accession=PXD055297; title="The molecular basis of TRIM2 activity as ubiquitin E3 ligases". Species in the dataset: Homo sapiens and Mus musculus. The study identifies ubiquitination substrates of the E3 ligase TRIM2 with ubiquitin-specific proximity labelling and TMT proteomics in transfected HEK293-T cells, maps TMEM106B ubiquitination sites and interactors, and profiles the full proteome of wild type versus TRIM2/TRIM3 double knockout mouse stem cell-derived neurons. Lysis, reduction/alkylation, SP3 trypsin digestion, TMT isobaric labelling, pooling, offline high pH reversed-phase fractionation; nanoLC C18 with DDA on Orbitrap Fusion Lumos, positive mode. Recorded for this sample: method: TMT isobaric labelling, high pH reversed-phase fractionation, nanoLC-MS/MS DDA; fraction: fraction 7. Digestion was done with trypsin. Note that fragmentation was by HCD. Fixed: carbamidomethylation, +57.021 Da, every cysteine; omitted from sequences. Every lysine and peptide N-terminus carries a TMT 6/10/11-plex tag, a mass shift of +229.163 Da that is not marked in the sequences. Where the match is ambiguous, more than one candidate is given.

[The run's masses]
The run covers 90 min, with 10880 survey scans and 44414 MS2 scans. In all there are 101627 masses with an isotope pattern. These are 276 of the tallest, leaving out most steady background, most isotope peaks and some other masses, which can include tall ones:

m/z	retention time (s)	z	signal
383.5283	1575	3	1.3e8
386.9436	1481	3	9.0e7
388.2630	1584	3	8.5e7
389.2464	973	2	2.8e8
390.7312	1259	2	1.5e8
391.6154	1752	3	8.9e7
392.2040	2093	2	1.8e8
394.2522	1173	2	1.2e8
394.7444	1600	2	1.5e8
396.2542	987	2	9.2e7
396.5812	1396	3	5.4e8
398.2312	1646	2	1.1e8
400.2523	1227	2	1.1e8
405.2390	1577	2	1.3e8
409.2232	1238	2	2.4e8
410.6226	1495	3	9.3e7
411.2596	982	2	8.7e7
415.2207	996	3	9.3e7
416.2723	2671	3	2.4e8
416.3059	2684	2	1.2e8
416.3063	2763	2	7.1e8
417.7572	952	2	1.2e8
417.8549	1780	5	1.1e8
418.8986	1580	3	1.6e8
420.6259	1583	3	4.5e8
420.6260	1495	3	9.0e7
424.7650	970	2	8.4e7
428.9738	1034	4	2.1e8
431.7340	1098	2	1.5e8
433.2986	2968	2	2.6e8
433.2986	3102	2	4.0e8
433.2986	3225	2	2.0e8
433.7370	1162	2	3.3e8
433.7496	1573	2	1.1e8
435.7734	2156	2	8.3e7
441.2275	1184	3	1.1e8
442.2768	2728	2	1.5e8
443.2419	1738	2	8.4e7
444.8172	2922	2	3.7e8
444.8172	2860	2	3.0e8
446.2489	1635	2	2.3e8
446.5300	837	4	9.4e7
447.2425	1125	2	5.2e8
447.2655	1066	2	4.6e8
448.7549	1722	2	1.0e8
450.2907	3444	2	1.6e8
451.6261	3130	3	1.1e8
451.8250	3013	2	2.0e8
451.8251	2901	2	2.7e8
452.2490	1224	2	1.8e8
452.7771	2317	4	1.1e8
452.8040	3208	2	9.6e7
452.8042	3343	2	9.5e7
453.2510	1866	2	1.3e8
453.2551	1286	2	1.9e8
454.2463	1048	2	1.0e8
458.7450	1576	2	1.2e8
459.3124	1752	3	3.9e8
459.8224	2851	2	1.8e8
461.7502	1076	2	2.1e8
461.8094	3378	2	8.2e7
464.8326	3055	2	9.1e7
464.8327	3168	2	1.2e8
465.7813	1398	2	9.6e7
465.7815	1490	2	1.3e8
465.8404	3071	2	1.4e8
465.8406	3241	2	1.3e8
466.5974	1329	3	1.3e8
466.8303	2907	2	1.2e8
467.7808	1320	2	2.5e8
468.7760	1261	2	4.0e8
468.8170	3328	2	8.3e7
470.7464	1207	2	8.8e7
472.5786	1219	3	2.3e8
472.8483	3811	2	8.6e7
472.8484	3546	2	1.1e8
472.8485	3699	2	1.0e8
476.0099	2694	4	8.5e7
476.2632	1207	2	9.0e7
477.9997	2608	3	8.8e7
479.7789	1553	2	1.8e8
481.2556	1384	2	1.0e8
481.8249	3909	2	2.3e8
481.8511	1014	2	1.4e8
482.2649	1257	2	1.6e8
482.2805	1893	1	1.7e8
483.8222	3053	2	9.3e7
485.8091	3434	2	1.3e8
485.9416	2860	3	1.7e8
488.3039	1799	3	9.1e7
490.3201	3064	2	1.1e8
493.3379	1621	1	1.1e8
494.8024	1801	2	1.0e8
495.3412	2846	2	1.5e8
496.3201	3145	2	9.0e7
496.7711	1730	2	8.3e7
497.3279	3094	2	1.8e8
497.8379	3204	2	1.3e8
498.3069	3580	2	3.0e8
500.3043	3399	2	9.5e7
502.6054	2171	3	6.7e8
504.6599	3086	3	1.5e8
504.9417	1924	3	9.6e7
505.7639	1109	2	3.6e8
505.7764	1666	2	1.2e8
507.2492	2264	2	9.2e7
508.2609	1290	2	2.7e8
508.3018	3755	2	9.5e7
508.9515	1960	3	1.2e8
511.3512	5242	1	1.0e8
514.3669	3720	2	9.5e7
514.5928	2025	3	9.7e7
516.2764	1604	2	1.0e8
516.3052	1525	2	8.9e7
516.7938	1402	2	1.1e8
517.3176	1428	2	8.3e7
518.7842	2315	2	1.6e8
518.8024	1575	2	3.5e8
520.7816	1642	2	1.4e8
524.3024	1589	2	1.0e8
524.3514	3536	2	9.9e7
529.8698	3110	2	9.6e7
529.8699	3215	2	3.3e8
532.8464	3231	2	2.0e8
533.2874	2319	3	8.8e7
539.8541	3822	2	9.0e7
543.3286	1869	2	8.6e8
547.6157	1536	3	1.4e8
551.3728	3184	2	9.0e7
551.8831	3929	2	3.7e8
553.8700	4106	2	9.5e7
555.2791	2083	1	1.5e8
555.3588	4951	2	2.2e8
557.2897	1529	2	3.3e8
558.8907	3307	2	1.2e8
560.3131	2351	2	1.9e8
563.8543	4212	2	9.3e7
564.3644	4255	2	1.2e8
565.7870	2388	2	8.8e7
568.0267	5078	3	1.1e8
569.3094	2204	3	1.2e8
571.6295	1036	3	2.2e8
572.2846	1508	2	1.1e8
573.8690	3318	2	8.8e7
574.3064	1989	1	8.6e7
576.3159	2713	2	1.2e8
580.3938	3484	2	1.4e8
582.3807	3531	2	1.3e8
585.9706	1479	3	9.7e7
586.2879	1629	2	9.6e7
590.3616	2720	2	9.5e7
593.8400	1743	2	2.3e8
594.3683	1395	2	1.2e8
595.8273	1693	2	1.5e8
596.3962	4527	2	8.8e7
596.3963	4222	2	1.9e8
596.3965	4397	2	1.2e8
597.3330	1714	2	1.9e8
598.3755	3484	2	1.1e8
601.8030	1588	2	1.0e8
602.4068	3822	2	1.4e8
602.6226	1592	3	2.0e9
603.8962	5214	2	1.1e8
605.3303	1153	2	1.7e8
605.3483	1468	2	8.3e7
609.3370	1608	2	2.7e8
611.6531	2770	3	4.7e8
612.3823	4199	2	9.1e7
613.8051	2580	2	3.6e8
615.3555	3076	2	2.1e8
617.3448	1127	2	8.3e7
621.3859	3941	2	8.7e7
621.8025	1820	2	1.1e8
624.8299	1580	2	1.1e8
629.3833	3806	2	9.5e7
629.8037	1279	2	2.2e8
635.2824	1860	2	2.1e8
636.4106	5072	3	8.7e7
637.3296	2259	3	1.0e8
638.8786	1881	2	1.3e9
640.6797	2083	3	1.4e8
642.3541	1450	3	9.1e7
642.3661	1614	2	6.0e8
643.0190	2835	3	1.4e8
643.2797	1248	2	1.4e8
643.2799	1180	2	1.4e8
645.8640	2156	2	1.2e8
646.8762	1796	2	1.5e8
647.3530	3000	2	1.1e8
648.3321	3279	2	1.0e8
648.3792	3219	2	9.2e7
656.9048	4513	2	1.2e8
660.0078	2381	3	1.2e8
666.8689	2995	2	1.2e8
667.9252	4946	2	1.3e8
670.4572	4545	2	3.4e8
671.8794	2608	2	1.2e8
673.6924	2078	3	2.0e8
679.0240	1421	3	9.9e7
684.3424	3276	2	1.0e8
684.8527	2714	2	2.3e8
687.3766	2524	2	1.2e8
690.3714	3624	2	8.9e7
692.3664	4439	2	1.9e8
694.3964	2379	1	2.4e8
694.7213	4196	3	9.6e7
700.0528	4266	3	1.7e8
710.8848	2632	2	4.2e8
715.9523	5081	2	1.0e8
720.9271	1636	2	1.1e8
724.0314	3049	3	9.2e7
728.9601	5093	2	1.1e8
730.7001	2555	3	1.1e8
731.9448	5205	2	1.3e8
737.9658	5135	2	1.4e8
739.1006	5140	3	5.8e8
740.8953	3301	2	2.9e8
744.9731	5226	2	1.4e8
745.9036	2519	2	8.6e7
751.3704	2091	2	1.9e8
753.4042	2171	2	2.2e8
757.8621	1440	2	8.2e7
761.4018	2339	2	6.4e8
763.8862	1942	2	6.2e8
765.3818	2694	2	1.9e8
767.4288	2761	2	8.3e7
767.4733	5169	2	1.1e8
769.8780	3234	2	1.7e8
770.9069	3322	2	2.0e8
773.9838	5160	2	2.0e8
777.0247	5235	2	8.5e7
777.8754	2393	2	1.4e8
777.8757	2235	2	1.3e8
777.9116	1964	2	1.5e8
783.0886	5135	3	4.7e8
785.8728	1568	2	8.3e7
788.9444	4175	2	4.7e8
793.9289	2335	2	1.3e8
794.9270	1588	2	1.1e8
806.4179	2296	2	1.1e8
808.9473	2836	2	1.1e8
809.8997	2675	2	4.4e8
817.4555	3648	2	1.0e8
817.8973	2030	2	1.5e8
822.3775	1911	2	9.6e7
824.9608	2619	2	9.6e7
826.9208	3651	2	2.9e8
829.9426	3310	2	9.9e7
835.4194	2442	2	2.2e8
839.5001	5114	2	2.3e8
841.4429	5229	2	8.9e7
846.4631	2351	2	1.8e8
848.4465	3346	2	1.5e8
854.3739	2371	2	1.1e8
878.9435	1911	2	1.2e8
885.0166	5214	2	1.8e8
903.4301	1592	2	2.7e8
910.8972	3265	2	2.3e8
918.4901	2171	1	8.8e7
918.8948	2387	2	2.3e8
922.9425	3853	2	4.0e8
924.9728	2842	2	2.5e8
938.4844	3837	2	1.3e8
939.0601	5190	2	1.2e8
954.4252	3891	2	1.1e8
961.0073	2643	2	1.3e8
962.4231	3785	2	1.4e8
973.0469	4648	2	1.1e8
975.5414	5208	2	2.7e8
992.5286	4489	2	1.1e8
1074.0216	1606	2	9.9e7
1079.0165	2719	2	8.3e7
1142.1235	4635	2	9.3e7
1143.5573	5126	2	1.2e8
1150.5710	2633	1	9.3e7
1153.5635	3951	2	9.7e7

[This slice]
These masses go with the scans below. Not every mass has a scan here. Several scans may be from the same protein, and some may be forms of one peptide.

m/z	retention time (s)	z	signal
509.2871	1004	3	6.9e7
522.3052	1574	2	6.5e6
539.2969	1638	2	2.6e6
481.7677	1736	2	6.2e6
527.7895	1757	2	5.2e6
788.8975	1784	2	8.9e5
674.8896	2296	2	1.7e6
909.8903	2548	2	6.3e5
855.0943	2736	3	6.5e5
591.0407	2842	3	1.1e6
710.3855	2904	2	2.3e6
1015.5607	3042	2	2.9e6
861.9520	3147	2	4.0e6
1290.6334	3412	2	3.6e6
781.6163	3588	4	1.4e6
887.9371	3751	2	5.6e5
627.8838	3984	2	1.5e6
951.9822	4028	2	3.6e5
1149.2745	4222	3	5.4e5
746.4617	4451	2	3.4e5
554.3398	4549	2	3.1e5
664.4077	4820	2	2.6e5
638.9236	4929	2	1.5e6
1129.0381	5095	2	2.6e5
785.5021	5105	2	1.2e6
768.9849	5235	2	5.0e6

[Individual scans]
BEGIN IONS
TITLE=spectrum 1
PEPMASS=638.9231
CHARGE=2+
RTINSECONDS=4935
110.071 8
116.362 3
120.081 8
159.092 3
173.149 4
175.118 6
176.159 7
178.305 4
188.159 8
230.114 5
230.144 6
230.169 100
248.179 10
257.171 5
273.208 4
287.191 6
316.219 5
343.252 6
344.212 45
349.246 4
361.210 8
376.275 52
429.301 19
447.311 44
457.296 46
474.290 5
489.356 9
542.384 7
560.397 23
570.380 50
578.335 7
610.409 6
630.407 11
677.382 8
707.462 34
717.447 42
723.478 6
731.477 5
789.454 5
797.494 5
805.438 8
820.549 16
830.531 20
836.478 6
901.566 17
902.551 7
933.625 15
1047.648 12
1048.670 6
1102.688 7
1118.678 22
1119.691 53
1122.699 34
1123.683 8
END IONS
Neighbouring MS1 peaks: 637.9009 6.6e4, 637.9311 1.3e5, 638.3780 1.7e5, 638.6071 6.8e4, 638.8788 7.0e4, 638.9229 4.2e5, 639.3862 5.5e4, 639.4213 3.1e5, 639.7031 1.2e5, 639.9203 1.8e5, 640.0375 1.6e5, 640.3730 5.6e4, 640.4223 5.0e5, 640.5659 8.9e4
Best hit: NLLFIAK
Reliability: very strong, 99%
Also possible: none
Source protein: Small subunit processome component 20 homolog (Utp20, Q5XG71)
Annotation: F immonium at 120.081 | whole tag at 230.169 | a1 at 316.219 | b1 at 344.212 | y1 at 376.275 | a2 at 429.301 | y2 at 447.311 | b2 at 457.296 | a3 at 542.384 | y3 at 560.397 | b3 at 570.380 | precursor-17^2 at 630.407 | y4 at 707.462 | b4 at 717.447 | y5 at 820.549 | b5 at 830.531 | b6 at 901.566 | y6 at 933.625

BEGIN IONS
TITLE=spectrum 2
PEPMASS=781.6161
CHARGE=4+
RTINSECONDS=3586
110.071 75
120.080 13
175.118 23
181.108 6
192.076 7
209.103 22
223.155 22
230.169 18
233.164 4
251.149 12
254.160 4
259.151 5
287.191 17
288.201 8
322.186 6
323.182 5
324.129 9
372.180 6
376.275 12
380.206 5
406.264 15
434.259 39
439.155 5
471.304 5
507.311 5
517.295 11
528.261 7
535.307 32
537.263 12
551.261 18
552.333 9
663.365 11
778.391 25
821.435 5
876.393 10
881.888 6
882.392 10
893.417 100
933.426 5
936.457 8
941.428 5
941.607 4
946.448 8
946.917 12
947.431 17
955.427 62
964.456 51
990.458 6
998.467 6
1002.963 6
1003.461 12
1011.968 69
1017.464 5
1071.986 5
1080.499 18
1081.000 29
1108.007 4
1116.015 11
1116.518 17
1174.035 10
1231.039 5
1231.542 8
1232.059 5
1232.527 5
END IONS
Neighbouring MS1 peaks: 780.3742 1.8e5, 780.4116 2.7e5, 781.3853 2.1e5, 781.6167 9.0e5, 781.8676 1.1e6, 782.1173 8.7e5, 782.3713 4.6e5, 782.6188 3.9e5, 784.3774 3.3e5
Best hit: no peptide assigned

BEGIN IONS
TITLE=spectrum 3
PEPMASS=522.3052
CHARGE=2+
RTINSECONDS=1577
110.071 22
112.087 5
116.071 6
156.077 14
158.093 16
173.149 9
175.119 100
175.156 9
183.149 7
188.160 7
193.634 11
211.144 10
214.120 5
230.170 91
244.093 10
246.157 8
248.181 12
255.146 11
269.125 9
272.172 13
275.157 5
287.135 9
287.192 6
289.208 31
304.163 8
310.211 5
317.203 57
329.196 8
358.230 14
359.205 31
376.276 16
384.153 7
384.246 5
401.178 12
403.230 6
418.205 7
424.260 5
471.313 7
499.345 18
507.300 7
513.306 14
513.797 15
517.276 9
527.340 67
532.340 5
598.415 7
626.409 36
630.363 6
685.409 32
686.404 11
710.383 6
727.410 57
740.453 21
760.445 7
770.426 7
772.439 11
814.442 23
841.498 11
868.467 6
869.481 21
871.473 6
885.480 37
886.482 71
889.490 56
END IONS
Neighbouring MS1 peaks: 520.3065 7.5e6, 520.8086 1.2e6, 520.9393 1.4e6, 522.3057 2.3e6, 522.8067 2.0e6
Best hit: SPIVNER
Reliability: very strong, 99%
Also possible: none
Source protein: Serine/threonine-protein kinase PRP4 homolog (Prp4k, Q61136)
Annotation: R-17 immonium at 112.087 | y1-17 at 158.093 | y1 at 175.119 | internal-PI-28 at 183.149 | internal-PI at 211.144 | internal-VN at 214.120 | whole tag at 230.170 | internal-NE at 244.093 | y2-17 at 287.135 | a1 at 289.208 | y2 at 304.163 | internal-PIV at 310.211 | b1 at 317.203 | y3-17 at 401.178 | y3 at 418.205 | internal-PIVN at 424.260 | a3 at 499.345 | precursor-18^2 at 513.306 | precursor-17^2 at 513.797 | y4 at 517.276 | b3 at 527.340 | a4 at 598.415 | b4 at 626.409 | y5 at 630.363 | y6-17 at 710.383 | y6 at 727.410 | b5 at 740.453

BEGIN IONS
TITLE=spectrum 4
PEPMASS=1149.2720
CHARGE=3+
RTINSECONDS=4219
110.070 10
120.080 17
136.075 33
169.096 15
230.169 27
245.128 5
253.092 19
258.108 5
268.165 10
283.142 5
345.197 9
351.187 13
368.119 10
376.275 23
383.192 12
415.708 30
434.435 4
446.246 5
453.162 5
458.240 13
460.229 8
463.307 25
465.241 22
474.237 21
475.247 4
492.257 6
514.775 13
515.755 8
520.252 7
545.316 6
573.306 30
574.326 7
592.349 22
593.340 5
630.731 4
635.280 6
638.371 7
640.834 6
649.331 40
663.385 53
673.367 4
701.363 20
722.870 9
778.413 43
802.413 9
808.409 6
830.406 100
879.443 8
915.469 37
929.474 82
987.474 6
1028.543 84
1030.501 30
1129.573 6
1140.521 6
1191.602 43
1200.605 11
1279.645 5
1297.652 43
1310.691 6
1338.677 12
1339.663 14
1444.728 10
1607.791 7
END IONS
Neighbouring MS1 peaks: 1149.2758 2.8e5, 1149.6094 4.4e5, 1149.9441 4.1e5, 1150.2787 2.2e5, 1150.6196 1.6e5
Best hit: no reliable match

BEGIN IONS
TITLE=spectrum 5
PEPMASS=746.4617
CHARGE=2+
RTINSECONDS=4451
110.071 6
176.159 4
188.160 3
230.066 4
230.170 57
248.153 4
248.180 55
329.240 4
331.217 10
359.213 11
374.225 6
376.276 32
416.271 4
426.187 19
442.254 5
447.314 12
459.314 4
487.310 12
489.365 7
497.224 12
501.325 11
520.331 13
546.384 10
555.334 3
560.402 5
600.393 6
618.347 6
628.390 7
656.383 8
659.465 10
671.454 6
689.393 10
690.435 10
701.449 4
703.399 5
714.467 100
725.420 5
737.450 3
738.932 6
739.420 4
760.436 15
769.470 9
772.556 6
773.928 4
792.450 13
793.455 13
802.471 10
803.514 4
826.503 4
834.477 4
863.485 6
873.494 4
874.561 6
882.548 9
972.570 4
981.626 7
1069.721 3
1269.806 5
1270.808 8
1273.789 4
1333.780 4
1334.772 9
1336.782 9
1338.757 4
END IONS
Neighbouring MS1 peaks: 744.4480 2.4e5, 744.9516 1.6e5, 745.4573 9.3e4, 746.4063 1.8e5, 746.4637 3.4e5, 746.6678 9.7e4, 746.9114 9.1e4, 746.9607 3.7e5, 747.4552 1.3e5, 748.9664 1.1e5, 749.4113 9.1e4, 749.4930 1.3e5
Best hit: EM[+15.9949]ITLLVAK
Reliability: moderate, 65%
Also possible: none
Source protein: Calcium-dependent secretion activator 1 (Cadps, Q80TJ1), if the peptide is right
Annotation: whole tag at 230.170 | a1 at 331.217 | b1 at 359.213 | y1 at 376.276 | b2-64 at 442.254 | y2 at 447.314 | y3 at 546.384 | b3-64 at 555.334 | b4-64 at 656.383 | y4 at 659.465 | precursor-64^2 at 714.467 | b5-64 at 769.470 | y5 at 772.556 | b6-64 at 882.548 | b7-64 at 981.626 | y8-64 at 1069.721

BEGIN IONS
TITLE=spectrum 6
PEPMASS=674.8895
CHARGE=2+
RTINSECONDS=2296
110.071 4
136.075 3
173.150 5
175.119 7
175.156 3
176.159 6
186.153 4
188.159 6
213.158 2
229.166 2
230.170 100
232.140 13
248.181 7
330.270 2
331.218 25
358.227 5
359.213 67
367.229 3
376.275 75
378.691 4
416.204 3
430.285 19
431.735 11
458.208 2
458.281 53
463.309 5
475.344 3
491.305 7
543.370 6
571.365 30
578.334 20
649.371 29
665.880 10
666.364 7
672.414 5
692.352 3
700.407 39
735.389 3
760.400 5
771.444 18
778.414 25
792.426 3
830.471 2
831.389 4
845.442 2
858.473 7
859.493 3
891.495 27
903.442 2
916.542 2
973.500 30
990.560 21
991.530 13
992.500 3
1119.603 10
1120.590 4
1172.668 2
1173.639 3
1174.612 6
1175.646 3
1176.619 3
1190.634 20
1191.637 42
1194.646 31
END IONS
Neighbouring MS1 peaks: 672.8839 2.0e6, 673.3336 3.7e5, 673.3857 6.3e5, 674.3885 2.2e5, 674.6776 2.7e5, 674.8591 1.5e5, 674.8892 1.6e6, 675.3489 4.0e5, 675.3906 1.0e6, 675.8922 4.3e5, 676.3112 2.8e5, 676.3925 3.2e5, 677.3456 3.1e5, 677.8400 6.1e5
Best hit: EVIEASDK
Reliability: very strong, 99%
Also possible: none
Source protein: Serine/threonine-protein kinase PRP4 homolog (Prp4k, Q61136)
Annotation: internal-VI at 213.158 | whole tag at 230.170 | a1 at 331.218 | b1 at 359.213 | y1 at 376.275 | a2 at 430.285 | b2 at 458.281 | y2 at 491.305 | a3 at 543.370 | b3 at 571.365 | y3 at 578.334 | y4 at 649.371 | precursor-18^2 at 665.880 | a4 at 672.414 | b4 at 700.407 | y5-18 at 760.400 | b5 at 771.444 | y5 at 778.414 | b6 at 858.473 | y6 at 891.495 | b7 at 973.500 | y7 at 990.560

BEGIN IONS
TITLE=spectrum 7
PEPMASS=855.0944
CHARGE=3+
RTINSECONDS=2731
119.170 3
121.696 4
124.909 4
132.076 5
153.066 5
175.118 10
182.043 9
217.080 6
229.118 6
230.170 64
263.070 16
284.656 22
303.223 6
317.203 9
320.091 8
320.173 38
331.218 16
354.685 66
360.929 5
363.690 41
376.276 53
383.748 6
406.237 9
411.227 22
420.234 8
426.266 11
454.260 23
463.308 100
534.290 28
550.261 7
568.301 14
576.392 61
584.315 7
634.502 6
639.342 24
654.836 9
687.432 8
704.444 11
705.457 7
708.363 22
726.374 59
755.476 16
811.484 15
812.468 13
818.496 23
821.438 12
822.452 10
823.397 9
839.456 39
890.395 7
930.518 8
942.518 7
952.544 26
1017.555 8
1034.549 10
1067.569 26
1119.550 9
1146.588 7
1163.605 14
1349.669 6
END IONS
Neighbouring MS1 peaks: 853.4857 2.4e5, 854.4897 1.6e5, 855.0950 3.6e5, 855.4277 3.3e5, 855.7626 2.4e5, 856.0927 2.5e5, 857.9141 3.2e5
Best hit: SHNASIIDM[+15.9949]GEESENQLSK
Reliability: very strong, 99%
Also possible: none
Source protein: Calcium-dependent secretion activator 1 (Cadps, Q80TJ1)
Annotation: internal-ES at 217.080 | internal-ID at 229.118 | whole tag at 230.170 | internal-DM[+15.9949] at 263.070 | b3^2 at 284.656 | b1 at 317.203 | internal-DM[+15.9949]G at 320.091 | b4^2 at 320.173 | b5-18^2 at 354.685 | b5^2 at 363.690 | y1 at 376.276 | b6-18^2 at 411.227 | b6^2 at 420.234 | a2 at 426.266 | b2 at 454.260 | y2 at 463.308 | b8^2 at 534.290 | b3 at 568.301 | y3 at 576.392 | b4 at 639.342 | y4-17 at 687.432 | y4 at 704.444 | b5-18 at 708.363 | b5 at 726.374 | y5 at 818.496 | b6-18 at 821.438 | b6 at 839.456 | y6-17 at 930.518 | b7 at 952.544 | y7-17 at 1017.555 | b8 at 1067.569 | y8-17 at 1146.588 | y8 at 1163.605 | y10 at 1349.669

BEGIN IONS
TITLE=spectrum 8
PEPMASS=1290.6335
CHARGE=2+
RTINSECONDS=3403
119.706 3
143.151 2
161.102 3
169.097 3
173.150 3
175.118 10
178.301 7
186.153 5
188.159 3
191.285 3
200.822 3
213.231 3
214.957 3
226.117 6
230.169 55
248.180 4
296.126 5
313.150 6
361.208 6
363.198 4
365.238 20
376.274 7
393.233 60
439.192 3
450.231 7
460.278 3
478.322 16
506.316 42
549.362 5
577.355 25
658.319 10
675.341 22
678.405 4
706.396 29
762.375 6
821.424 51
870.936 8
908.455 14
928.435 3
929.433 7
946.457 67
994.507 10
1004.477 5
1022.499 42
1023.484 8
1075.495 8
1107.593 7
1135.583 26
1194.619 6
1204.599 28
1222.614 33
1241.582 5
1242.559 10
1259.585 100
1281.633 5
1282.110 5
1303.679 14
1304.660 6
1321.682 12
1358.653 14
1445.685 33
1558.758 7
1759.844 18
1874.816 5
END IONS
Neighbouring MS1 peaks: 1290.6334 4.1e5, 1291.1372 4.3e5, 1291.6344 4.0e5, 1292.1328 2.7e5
Best hit: YLAEDSNISVPSEPSSPQSSTR
Reliability: very strong, 99%
Also possible: none
Source protein: Serine/threonine-protein kinase PRP4 homolog (Prp4k, Q61136)
Annotation: y1 at 175.118 | internal-PQ at 226.117 | whole tag at 230.169 | internal-SPQ at 313.150 | y3 at 363.198 | a1 at 365.238 | b1 at 393.233 | y4 at 450.231 | a2 at 478.322 | b2 at 506.316 | a3 at 549.362 | b3 at 577.355 | y6-17 at 658.319 | y6 at 675.341 | a4 at 678.405 | b4 at 706.396 | y7 at 762.375 | b5 at 821.424 | b6 at 908.455 | y9-17 at 929.433 | y9 at 946.457 | a7 at 994.507 | b7 at 1022.499 | y10 at 1075.495 | a8 at 1107.593 | b8 at 1135.583 | a9 at 1194.619 | b9-18 at 1204.599 | b9 at 1222.614 | y12-18 at 1241.582 | y12-17 at 1242.559 | y12 at 1259.585 | precursor-18^2 at 1281.633 | precursor-17^2 at 1282.110 | b10-18 at 1303.679 | b10-17 at 1304.660 | b10 at 1321.682 | y13 at 1358.653 | y14 at 1445.685 | y15 at 1558.758 | y17 at 1759.844

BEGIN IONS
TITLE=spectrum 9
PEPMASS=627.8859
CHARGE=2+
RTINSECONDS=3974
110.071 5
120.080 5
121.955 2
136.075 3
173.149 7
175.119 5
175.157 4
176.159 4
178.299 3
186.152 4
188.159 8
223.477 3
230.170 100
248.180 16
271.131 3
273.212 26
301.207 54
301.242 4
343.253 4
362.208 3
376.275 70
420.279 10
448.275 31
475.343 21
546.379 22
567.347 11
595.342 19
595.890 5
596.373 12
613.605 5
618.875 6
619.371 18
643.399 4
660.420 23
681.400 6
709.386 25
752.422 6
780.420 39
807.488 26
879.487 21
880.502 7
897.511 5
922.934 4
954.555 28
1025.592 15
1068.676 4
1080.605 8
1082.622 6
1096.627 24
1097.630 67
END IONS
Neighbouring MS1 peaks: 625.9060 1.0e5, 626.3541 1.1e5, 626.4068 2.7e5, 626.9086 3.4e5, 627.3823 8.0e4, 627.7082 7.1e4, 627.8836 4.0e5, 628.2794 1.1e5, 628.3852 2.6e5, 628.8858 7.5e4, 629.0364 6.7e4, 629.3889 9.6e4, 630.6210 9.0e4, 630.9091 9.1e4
Best hit: AFFNAVK
Reliability: very strong, 99%
Also possible: none
Source protein: Calcium-dependent secretion activator 1 (Cadps, Q80TJ1)
Annotation: F immonium at 120.080 | whole tag at 230.170 | a1 at 273.212 | b1 at 301.207 | y1 at 376.275 | a2 at 420.279 | b2 at 448.275 | y2 at 475.343 | y3 at 546.379 | a3 at 567.347 | b3 at 595.342 | precursor-18^2 at 618.875 | precursor-17^2 at 619.371 | y4-17 at 643.399 | y4 at 660.420 | b4 at 709.386 | a5 at 752.422 | b5 at 780.420 | y5 at 807.488 | b6 at 879.487 | y6 at 954.555

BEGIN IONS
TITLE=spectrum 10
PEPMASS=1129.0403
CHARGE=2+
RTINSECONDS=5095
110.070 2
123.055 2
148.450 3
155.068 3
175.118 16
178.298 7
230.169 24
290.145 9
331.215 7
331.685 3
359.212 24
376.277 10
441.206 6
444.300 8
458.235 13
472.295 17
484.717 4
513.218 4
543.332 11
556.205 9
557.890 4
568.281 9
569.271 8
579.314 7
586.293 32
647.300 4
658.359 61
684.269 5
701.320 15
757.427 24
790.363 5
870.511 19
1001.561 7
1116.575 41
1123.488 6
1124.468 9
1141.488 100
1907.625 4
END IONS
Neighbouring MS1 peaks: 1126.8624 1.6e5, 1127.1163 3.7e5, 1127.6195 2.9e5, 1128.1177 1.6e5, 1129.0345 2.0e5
Best hit: ELADVLMDPPMDDQPGER
Reliability: very strong, 99%
Also possible: none
Source protein: Rab GTPase-activating protein 1 (Rabgap1, A2AWA9)
Annotation: y1 at 175.118 | whole tag at 230.169 | a1 at 331.215 | b1 at 359.212 | y4-17 at 441.206 | a2 at 444.300 | y4 at 458.235 | b2 at 472.295 | b3 at 543.332 | internal-PPMDD at 556.205 | y5-18 at 568.281 | y5-17 at 569.271 | y5 at 586.293 | b4 at 658.359 | internal-PPMDDQ at 684.269 | y6 at 701.320 | b5 at 757.427 | b6 at 870.511 | b8 at 1116.575 | y10-18 at 1123.488 | y10-17 at 1124.468 | y10 at 1141.488

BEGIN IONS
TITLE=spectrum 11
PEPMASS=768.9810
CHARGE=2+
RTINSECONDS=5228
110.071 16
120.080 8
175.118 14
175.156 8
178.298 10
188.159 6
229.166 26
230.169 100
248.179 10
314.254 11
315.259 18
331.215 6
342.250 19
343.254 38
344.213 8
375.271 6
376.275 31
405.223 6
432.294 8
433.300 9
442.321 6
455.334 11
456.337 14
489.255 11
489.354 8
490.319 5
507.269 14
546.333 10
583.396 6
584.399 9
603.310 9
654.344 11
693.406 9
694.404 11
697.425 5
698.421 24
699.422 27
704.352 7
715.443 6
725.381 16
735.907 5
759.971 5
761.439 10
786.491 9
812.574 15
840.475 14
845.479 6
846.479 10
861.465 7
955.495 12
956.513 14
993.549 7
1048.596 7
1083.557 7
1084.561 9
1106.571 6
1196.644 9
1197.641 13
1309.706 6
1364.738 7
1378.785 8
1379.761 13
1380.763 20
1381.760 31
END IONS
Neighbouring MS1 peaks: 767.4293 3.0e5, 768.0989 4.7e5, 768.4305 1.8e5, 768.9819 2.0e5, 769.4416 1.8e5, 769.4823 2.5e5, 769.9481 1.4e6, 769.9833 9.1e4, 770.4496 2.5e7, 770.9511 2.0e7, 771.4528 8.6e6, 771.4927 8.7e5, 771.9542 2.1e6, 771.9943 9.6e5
Best hit: NYFAPLLLK
Reliability: very strong, 98%
Also possible: none
Source protein: NPC intracellular cholesterol transporter 1 (Npc1, O35604)
Annotation: F immonium at 120.080 | whole tag at 230.169 | b1 at 344.213 | y1 at 376.275 | y6^2 at 442.321 | y2 at 489.354 | b2 at 507.269 | b3 at 654.344 | b4 at 725.381 | precursor-18^2 at 759.971 | y5 at 812.574 | b7 at 1048.596

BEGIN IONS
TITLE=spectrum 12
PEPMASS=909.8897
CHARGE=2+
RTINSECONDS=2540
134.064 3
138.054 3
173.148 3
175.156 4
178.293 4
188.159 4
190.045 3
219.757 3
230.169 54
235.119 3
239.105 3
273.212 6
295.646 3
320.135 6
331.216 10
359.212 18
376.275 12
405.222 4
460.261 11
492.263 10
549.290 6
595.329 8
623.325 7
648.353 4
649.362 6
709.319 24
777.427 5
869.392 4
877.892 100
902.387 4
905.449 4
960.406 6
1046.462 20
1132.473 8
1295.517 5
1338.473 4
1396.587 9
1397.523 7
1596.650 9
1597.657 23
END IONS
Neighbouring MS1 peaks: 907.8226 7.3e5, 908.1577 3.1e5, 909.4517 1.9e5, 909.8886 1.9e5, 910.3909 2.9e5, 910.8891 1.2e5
Best hit: unidentified

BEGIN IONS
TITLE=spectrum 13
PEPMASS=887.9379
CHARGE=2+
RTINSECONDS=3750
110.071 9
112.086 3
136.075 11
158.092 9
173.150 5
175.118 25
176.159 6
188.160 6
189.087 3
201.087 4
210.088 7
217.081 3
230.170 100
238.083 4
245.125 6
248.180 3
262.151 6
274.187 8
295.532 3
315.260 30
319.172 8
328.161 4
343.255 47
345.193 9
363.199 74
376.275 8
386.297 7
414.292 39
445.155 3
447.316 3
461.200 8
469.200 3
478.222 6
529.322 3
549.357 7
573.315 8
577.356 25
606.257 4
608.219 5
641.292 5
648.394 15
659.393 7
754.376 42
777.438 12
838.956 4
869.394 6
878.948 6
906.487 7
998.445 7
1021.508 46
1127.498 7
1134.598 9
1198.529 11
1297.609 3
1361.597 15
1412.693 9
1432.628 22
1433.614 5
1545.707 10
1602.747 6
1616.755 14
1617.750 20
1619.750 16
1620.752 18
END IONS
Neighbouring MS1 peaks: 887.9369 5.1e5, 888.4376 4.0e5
Best hit: LAYAEEDIYDTSR
Reliability: very strong, 99%
Also possible: none
Source protein: Small subunit processome component 20 homolog (Utp20, Q5XG71)
Annotation: R-17 immonium at 112.086 | Y immonium at 136.075 | y1-17 at 158.092 | y1 at 175.118 | internal-TS at 189.087 | internal-AE at 201.087 | internal-DT at 217.081 | whole tag at 230.170 | y2-17 at 245.125 | y2 at 262.151 | a1 at 315.260 | b1 at 343.255 | y3-18 at 345.193 | y3 at 363.199 | a2 at 386.297 | b2 at 414.292 | internal-AEED at 445.155 | y4-17 at 461.200 | y4 at 478.222 | a3 at 549.357 | b3 at 577.356 | y5 at 641.292 | b4 at 648.394 | y6 at 754.376 | b5 at 777.438 | y7 at 869.394 | precursor-18^2 at 878.948 | b6 at 906.487 | y8 at 998.445 | b7 at 1021.508 | y9 at 1127.498 | b8 at 1134.598 | y10 at 1198.529 | y11 at 1361.597 | b10 at 1412.693 | y12 at 1432.628

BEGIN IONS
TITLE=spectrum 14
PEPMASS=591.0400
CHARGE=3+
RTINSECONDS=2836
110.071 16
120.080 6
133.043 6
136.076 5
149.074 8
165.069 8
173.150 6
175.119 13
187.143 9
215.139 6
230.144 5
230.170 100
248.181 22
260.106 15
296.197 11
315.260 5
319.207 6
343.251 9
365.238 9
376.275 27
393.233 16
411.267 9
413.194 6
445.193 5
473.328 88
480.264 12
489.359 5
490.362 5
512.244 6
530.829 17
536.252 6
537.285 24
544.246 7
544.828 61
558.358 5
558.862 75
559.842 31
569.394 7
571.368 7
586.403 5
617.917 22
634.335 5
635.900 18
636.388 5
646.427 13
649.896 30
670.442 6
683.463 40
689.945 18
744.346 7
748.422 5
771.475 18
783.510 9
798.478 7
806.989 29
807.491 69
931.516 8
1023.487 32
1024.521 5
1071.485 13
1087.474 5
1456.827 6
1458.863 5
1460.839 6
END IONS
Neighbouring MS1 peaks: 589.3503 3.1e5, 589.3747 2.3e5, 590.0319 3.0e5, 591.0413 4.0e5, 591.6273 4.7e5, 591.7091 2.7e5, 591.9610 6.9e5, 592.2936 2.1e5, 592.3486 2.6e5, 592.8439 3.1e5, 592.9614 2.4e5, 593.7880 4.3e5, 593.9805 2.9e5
Best hit: YSGPPKPLPK
Reliability: very strong, 99%
Also possible: none
Source protein: NPC intracellular cholesterol transporter 1 (Npc1, O35604)
Annotation: Y immonium at 136.076 | whole tag at 230.170 | a1 at 365.238 | y1 at 376.275 | b1 at 393.233 | y2 at 473.328 | b2 at 480.264 | b3 at 537.285 | b6^2 at 544.828 | y6^2 at 569.394 | y7^2 at 617.917 | b4 at 634.335 | y8^2 at 646.427 | b8^2 at 649.896 | y4 at 683.463 | y9^2 at 689.945

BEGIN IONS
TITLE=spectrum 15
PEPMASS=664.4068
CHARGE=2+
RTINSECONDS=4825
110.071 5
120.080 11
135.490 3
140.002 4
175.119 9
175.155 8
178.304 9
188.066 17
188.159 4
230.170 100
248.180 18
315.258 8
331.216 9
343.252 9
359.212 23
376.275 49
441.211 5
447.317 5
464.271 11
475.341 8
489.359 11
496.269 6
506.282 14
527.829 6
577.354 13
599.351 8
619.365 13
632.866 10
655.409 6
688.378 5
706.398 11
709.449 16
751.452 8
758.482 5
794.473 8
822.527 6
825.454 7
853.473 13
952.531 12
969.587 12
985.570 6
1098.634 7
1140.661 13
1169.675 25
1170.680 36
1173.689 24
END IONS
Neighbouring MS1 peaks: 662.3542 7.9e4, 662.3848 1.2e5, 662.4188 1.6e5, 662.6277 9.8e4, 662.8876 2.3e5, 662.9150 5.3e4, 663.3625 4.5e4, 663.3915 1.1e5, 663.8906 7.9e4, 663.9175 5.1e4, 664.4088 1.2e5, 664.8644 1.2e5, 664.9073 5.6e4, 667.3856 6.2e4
Best hit: EFISFVK
Reliability: strong, 90%
Also possible: EFLSFVK (very weak, 10%)
Mass alone cannot separate the I and L versions.
Source protein: NPC intracellular cholesterol transporter 1 (Npc1, O35604) (or a close relative)
Annotation (first sequence): F immonium at 120.080 | whole tag at 230.170 | a1 at 331.216 | b1 at 359.212 | y1 at 376.275 | y2 at 475.341 | b2 at 506.282 | b3 at 619.365 | precursor-18^2 at 655.409 | b4-18 at 688.378 | b4 at 706.398 | y4 at 709.449 | y5 at 822.527 | b5 at 853.473 | b6 at 952.531 | y6 at 969.587

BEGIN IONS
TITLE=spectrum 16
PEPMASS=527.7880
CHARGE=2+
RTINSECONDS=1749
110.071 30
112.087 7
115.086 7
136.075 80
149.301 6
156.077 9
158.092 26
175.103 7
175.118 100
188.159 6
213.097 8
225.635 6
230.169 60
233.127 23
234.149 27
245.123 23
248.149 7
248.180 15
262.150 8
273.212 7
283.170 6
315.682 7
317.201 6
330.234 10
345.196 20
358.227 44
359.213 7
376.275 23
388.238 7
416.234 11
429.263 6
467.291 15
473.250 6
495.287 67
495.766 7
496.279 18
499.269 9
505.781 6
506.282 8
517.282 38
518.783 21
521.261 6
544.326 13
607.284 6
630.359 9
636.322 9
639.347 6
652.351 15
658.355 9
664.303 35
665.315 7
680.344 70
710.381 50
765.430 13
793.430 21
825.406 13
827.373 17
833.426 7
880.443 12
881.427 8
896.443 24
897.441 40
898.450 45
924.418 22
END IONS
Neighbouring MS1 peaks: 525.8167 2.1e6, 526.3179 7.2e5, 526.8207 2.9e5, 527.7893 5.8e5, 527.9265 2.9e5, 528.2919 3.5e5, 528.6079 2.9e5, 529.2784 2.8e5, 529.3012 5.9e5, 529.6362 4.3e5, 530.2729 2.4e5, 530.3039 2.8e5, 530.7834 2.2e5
Best hit: DATYLSR
Reliability: very strong, 98%
Also possible: none
Source protein: Small subunit processome component 20 homolog (Utp20, Q5XG71)
Annotation: R-17 immonium at 112.087 | Y immonium at 136.075 | y1-17 at 158.092 | y1 at 175.118 | whole tag at 230.169 | y2-17 at 245.123 | y2 at 262.150 | a1 at 317.201 | b1 at 345.196 | a2 at 388.238 | b2 at 416.234 | b3-18 at 499.269 | b3 at 517.282 | precursor-18^2 at 518.783 | y5 at 639.347 | a4 at 652.351 | b4 at 680.344 | y6 at 710.381 | a5 at 765.430 | b5 at 793.430
Probable second peptide in the scan: QHYPYGGPYDR/3 at m/z 527.93, with b2 at 495.287 | y5 at 607.284 | y6 at 664.303 | y7 at 827.373 | y8 at 924.418

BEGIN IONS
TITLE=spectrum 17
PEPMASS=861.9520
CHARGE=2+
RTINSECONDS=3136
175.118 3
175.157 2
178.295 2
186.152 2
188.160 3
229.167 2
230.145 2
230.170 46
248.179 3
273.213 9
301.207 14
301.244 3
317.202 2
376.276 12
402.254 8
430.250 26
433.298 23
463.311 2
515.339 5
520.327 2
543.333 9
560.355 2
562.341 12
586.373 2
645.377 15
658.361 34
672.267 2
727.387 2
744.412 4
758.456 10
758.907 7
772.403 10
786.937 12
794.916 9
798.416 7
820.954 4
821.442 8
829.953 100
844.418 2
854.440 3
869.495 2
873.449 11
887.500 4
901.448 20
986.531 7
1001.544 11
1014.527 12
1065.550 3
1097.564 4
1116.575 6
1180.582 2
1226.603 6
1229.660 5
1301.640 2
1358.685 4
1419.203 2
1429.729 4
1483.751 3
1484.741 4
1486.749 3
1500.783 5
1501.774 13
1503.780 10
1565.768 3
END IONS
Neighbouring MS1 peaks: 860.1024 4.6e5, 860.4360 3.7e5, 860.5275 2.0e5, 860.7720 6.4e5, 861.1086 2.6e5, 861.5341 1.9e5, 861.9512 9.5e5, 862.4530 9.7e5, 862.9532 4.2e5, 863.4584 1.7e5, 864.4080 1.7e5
Best hit: AELDNELM[+15.9949]EGK
Reliability: very strong, 99%
Also possible: none
Source protein: Serine/threonine-protein kinase PRP4 homolog (Prp4k, Q61136)
Annotation: whole tag at 230.170 | a1 at 273.213 | b1 at 301.207 | y1 at 376.276 | a2 at 402.254 | b2 at 430.250 | y2 at 433.298 | a3 at 515.339 | b3 at 543.333 | y3 at 562.341 | y4-64 at 645.377 | b4 at 658.361 | a5 at 744.412 | b5 at 772.403 | precursor-64^2 at 829.953 | a6 at 873.449 | y6-64 at 887.500 | b6 at 901.448 | a7 at 986.531 | y7-64 at 1001.544 | b7 at 1014.527 | y7 at 1065.550 | b8-64 at 1097.564 | y8-64 at 1116.575 | y8 at 1180.582 | b9-64 at 1226.603 | y9-64 at 1229.660

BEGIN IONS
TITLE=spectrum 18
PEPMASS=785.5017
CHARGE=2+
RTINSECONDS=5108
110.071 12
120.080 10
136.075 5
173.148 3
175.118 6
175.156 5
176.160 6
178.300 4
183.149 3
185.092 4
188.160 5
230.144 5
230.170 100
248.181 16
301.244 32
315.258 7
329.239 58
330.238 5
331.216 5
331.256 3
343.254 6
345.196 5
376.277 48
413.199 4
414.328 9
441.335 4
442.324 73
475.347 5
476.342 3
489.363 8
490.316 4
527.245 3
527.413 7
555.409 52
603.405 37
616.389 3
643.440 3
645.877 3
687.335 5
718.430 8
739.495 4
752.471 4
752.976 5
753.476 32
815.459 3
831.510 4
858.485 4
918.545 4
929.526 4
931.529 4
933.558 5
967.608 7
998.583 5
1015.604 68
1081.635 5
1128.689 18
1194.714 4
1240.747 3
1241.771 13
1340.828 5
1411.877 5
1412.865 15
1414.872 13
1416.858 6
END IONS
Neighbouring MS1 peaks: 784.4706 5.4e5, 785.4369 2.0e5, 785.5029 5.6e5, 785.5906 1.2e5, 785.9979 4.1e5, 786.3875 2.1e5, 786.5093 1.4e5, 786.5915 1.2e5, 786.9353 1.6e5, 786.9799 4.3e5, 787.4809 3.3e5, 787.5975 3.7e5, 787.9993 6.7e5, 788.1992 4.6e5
Best hit: VILPSIDNIK
Reliability: very strong, 99%
Also possible: none
Source protein: Polypeptide N-acetylgalactosaminyltransferase 17 (Galnt17, Q7TT15)
Annotation: internal-PS at 185.092 | whole tag at 230.170 | a1 at 301.244 | b1 at 329.239 | y1 at 376.277 | a2 at 414.328 | b2 at 442.324 | y2 at 489.363 | internal-PSIDN at 527.245 | a3 at 527.413 | b3 at 555.409 | y3 at 603.405 | y4 at 718.430 | b5 at 739.495 | y5 at 831.510 | y6 at 918.545 | b7 at 967.608 | y7-17 at 998.583 | y7 at 1015.604 | b8 at 1081.635 | y8 at 1128.689 | y9 at 1241.771

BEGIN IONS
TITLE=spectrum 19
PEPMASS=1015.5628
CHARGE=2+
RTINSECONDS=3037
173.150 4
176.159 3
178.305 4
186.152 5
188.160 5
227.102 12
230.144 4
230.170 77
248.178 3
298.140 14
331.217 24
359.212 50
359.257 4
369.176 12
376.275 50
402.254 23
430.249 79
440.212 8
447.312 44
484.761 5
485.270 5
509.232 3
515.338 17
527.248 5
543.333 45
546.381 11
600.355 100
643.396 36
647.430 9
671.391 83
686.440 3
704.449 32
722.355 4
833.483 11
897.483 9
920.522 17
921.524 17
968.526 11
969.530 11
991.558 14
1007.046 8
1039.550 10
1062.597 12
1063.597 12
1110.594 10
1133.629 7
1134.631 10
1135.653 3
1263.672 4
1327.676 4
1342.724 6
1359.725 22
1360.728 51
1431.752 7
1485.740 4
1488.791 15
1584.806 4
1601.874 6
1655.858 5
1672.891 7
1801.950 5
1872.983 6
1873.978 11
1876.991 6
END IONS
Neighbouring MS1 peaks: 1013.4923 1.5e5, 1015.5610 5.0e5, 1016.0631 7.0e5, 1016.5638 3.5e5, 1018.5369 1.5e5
Best hit: EALGAPEAAASEGTVAK
Reliability: very strong, 99%
Also possible: none
Source protein: Small subunit processome component 20 homolog (Utp20, Q5XG71)
Annotation: internal-PE at 227.102 | whole tag at 230.170 | internal-APE at 298.140 | a1 at 331.217 | b1 at 359.212 | internal-APEA at 369.176 | y1 at 376.275 | a2 at 402.254 | b2 at 430.249 | internal-PEAAA at 440.212 | y2 at 447.312 | a3 at 515.338 | internal-PEAAAS at 527.248 | b3 at 543.333 | y3 at 546.381 | b4 at 600.355 | a5 at 643.396 | y4 at 647.430 | b5 at 671.391 | y5-18 at 686.440 | y5 at 704.449 | b7 at 897.483 | y7 at 920.522 | y7+i at 921.524 | b8 at 968.526 | b8+i at 969.530 | y8 at 991.558 | precursor-17^2 at 1007.046 | b9 at 1039.550 | y9 at 1062.597 | y9+i at 1063.597 | b10 at 1110.594 | y10 at 1133.629 | y12 at 1359.725

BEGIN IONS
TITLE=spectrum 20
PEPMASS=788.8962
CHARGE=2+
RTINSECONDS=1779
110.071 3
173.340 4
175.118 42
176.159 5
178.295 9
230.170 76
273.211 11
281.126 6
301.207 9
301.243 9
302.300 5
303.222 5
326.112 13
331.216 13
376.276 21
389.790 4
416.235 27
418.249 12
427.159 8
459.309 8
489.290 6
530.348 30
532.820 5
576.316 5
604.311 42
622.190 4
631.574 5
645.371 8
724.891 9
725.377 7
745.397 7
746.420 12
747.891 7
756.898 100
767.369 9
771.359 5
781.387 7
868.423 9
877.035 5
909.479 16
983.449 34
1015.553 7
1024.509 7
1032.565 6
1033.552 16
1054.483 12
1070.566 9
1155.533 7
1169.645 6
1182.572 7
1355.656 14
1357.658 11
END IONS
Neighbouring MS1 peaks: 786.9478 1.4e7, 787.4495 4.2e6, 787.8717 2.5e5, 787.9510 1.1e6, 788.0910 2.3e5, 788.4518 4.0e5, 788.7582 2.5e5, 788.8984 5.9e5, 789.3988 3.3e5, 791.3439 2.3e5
Best hit: TSADYTDAM[+15.9949]K
Reliability: very strong, 99%
Also possible: none
Source protein: NPC intracellular cholesterol transporter 1 (Npc1, O35604)
Annotation: whole tag at 230.170 | a1 at 303.222 | b1 at 331.216 | y1 at 376.276 | b2 at 418.249 | y2-64 at 459.309 | b3 at 489.290 | y3-64 at 530.348 | a4 at 576.316 | b4 at 604.311 | y4-64 at 645.371 | y5-64 at 746.420 | precursor-64^2 at 756.898 | b5 at 767.369 | b6 at 868.423 | y6-64 at 909.479 | b7 at 983.449 | y7-64 at 1024.509 | b8 at 1054.483

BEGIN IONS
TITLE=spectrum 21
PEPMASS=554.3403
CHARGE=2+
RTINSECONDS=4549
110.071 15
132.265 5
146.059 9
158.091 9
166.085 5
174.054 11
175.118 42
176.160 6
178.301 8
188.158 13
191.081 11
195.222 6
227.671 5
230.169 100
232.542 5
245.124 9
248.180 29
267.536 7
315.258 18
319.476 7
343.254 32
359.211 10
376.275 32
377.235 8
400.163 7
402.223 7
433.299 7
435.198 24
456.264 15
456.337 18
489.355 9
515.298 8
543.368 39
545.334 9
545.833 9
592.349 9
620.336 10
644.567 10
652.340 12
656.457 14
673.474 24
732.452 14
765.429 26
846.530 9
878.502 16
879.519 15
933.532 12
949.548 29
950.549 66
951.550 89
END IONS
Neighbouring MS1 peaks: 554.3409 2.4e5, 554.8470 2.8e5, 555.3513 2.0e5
Best hit: LISIW[+3.9949]SR
Reliability: strong, 90%
Also possible: none
Source protein: Small subunit processome component 20 homolog (Utp20, Q5XG71)
Annotation: y1-17 at 158.091 | y1 at 175.118 | whole tag at 230.169 | y2-17 at 245.124 | a1 at 315.258 | b1 at 343.254 | y3-17 at 435.198 | b2 at 456.337 | b3 at 543.368 | precursor-18^2 at 545.334 | precursor-17^2 at 545.833 | y5 at 652.340 | b4 at 656.457 | y6 at 765.429 | b5 at 846.530

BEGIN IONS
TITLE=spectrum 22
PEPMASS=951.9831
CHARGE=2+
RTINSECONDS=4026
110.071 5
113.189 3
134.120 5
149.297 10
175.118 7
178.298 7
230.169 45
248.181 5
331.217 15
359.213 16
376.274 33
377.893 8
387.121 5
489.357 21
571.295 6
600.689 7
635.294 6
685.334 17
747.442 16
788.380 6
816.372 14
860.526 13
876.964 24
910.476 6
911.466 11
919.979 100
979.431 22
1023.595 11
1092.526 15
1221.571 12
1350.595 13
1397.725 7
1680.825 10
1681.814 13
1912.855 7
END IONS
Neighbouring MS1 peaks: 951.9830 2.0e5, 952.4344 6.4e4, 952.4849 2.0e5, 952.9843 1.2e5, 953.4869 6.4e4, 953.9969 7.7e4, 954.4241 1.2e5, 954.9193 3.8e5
Best hit: EM[+15.9949]ENMYIEELK
Reliability: very strong, 98%
Also possible: none
Source protein: Calcium-dependent secretion activator 1 (Cadps, Q80TJ1)
Annotation: whole tag at 230.169 | a1 at 331.217 | b1 at 359.213 | y1 at 376.274 | y2 at 489.357 | b3-64 at 571.295 | b3 at 635.294 | b4-64 at 685.334 | y4 at 747.442 | b5-64 at 816.372 | y5 at 860.526 | precursor-64^2 at 919.979 | y6 at 1023.595 | b7-64 at 1092.526 | b8-64 at 1221.571 | y9 at 1397.725

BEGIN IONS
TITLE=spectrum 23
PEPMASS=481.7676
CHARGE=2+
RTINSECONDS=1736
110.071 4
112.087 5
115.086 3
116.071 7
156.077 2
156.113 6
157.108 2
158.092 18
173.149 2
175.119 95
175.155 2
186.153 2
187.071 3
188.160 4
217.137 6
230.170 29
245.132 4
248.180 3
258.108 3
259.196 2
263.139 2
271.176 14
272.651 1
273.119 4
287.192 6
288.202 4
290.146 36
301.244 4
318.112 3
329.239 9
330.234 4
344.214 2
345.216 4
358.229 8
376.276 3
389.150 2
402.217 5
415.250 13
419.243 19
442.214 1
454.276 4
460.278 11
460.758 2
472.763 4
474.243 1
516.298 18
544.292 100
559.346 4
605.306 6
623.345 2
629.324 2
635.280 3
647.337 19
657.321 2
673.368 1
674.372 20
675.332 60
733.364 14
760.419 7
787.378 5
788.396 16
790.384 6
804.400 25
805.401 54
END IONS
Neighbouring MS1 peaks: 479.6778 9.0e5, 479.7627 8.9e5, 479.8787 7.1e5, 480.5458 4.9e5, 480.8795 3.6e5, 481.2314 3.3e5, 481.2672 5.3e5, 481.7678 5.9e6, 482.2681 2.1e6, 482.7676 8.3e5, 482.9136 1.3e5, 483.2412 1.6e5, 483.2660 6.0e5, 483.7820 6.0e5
Best hit: GAGEMLR
Reliability: very strong, 99%
Also possible: none
Source protein: Serine/threonine-protein kinase PRP4 homolog (Prp4k, Q61136)
Annotation: R-17 immonium at 112.087 | y1-18 at 157.108 | y1-17 at 158.092 | y1 at 175.119 | internal-GE at 187.071 | internal-ML-28 at 217.137 | whole tag at 230.170 | internal-ML at 245.132 | internal-AGE at 258.108 | a1 at 259.196 | y2-17 at 271.176 | b1 at 287.192 | y2 at 288.202 | internal-GEM at 318.112 | a2 at 330.234 | b2 at 358.229 | internal-AGEM at 389.150 | y3-17 at 402.217 | b3 at 415.250 | y3 at 419.243 | precursor-18^2 at 472.763 | a4 at 516.298 | b4 at 544.292 | y5 at 605.306 | a5 at 647.337 | b5-18 at 657.321 | b5 at 675.332

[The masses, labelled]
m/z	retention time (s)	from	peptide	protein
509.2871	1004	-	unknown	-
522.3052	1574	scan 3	SPIVNER	Prp4k
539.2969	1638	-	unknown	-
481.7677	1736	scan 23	GAGEMLR	Prp4k
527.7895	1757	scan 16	DATYLSR	Utp20
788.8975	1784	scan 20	TSADYTDAM[+15.9949]K	Npc1
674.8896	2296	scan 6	EVIEASDK	Prp4k
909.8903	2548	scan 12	unknown	-
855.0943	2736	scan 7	SHNASIIDM[+15.9949]GEESENQLSK	Cadps
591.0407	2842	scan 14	YSGPPKPLPK	Npc1
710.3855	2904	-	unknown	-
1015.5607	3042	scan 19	EALGAPEAAASEGTVAK	Utp20
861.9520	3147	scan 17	AELDNELM[+15.9949]EGK	Prp4k
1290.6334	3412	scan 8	YLAEDSNISVPSEPSSPQSSTR	Prp4k
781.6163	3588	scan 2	unknown	-
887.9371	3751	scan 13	LAYAEEDIYDTSR	Utp20
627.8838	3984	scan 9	AFFNAVK	Cadps
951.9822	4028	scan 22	EM[+15.9949]ENMYIEELK	Cadps
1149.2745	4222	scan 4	unknown	-
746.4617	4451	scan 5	EM[+15.9949]ITLLVAK (uncertain)	Cadps, if the peptide is right
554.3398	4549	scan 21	LISIW[+3.9949]SR	Utp20
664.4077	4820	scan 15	EFISFVK	Npc1 (or a close relative)
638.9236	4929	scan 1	NLLFIAK	Utp20
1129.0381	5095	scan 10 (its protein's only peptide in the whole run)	ELADVLMDPPMDDQPGER	Rabgap1 (rests on one peptide)
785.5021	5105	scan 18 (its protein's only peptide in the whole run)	VILPSIDNIK	Galnt17 (rests on one peptide)
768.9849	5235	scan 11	NYFAPLLLK	Npc1

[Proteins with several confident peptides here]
- Scans 1, 13, 16, 19 and 21: 5 peptides of Small subunit processome component 20 homolog (Utp20, Q5XG71). These scans cover residues 511-517, 1206-1212, 1737-1753, 2208-2220 and 2556-2562 of its 2788 residues.
- Scans 3, 6, 8, 17 and 23: 5 peptides of Serine/threonine-protein kinase PRP4 homolog (Prp4k, Q61136). These scans cover residues 83-90, 119-129, 204-210, 278-284 and 554-575 of its 1007 residues.
- Scans 7, 9 and 22: 3 peptides of Calcium-dependent secretion activator 1 (Cadps, Q80TJ1). These scans cover residues 332-342, 371-389 and 589-595 of its 1355 residues. Scan 5 may belong here too.
- Scans 11, 14, 15 and 20: 4 peptides of NPC intracellular cholesterol transporter 1 (Npc1, O35604). These scans cover residues 44-53, 586-592, 823-831 and 1046-1055 of its 1277 residues. 1 of the peptides could also come from a close relative.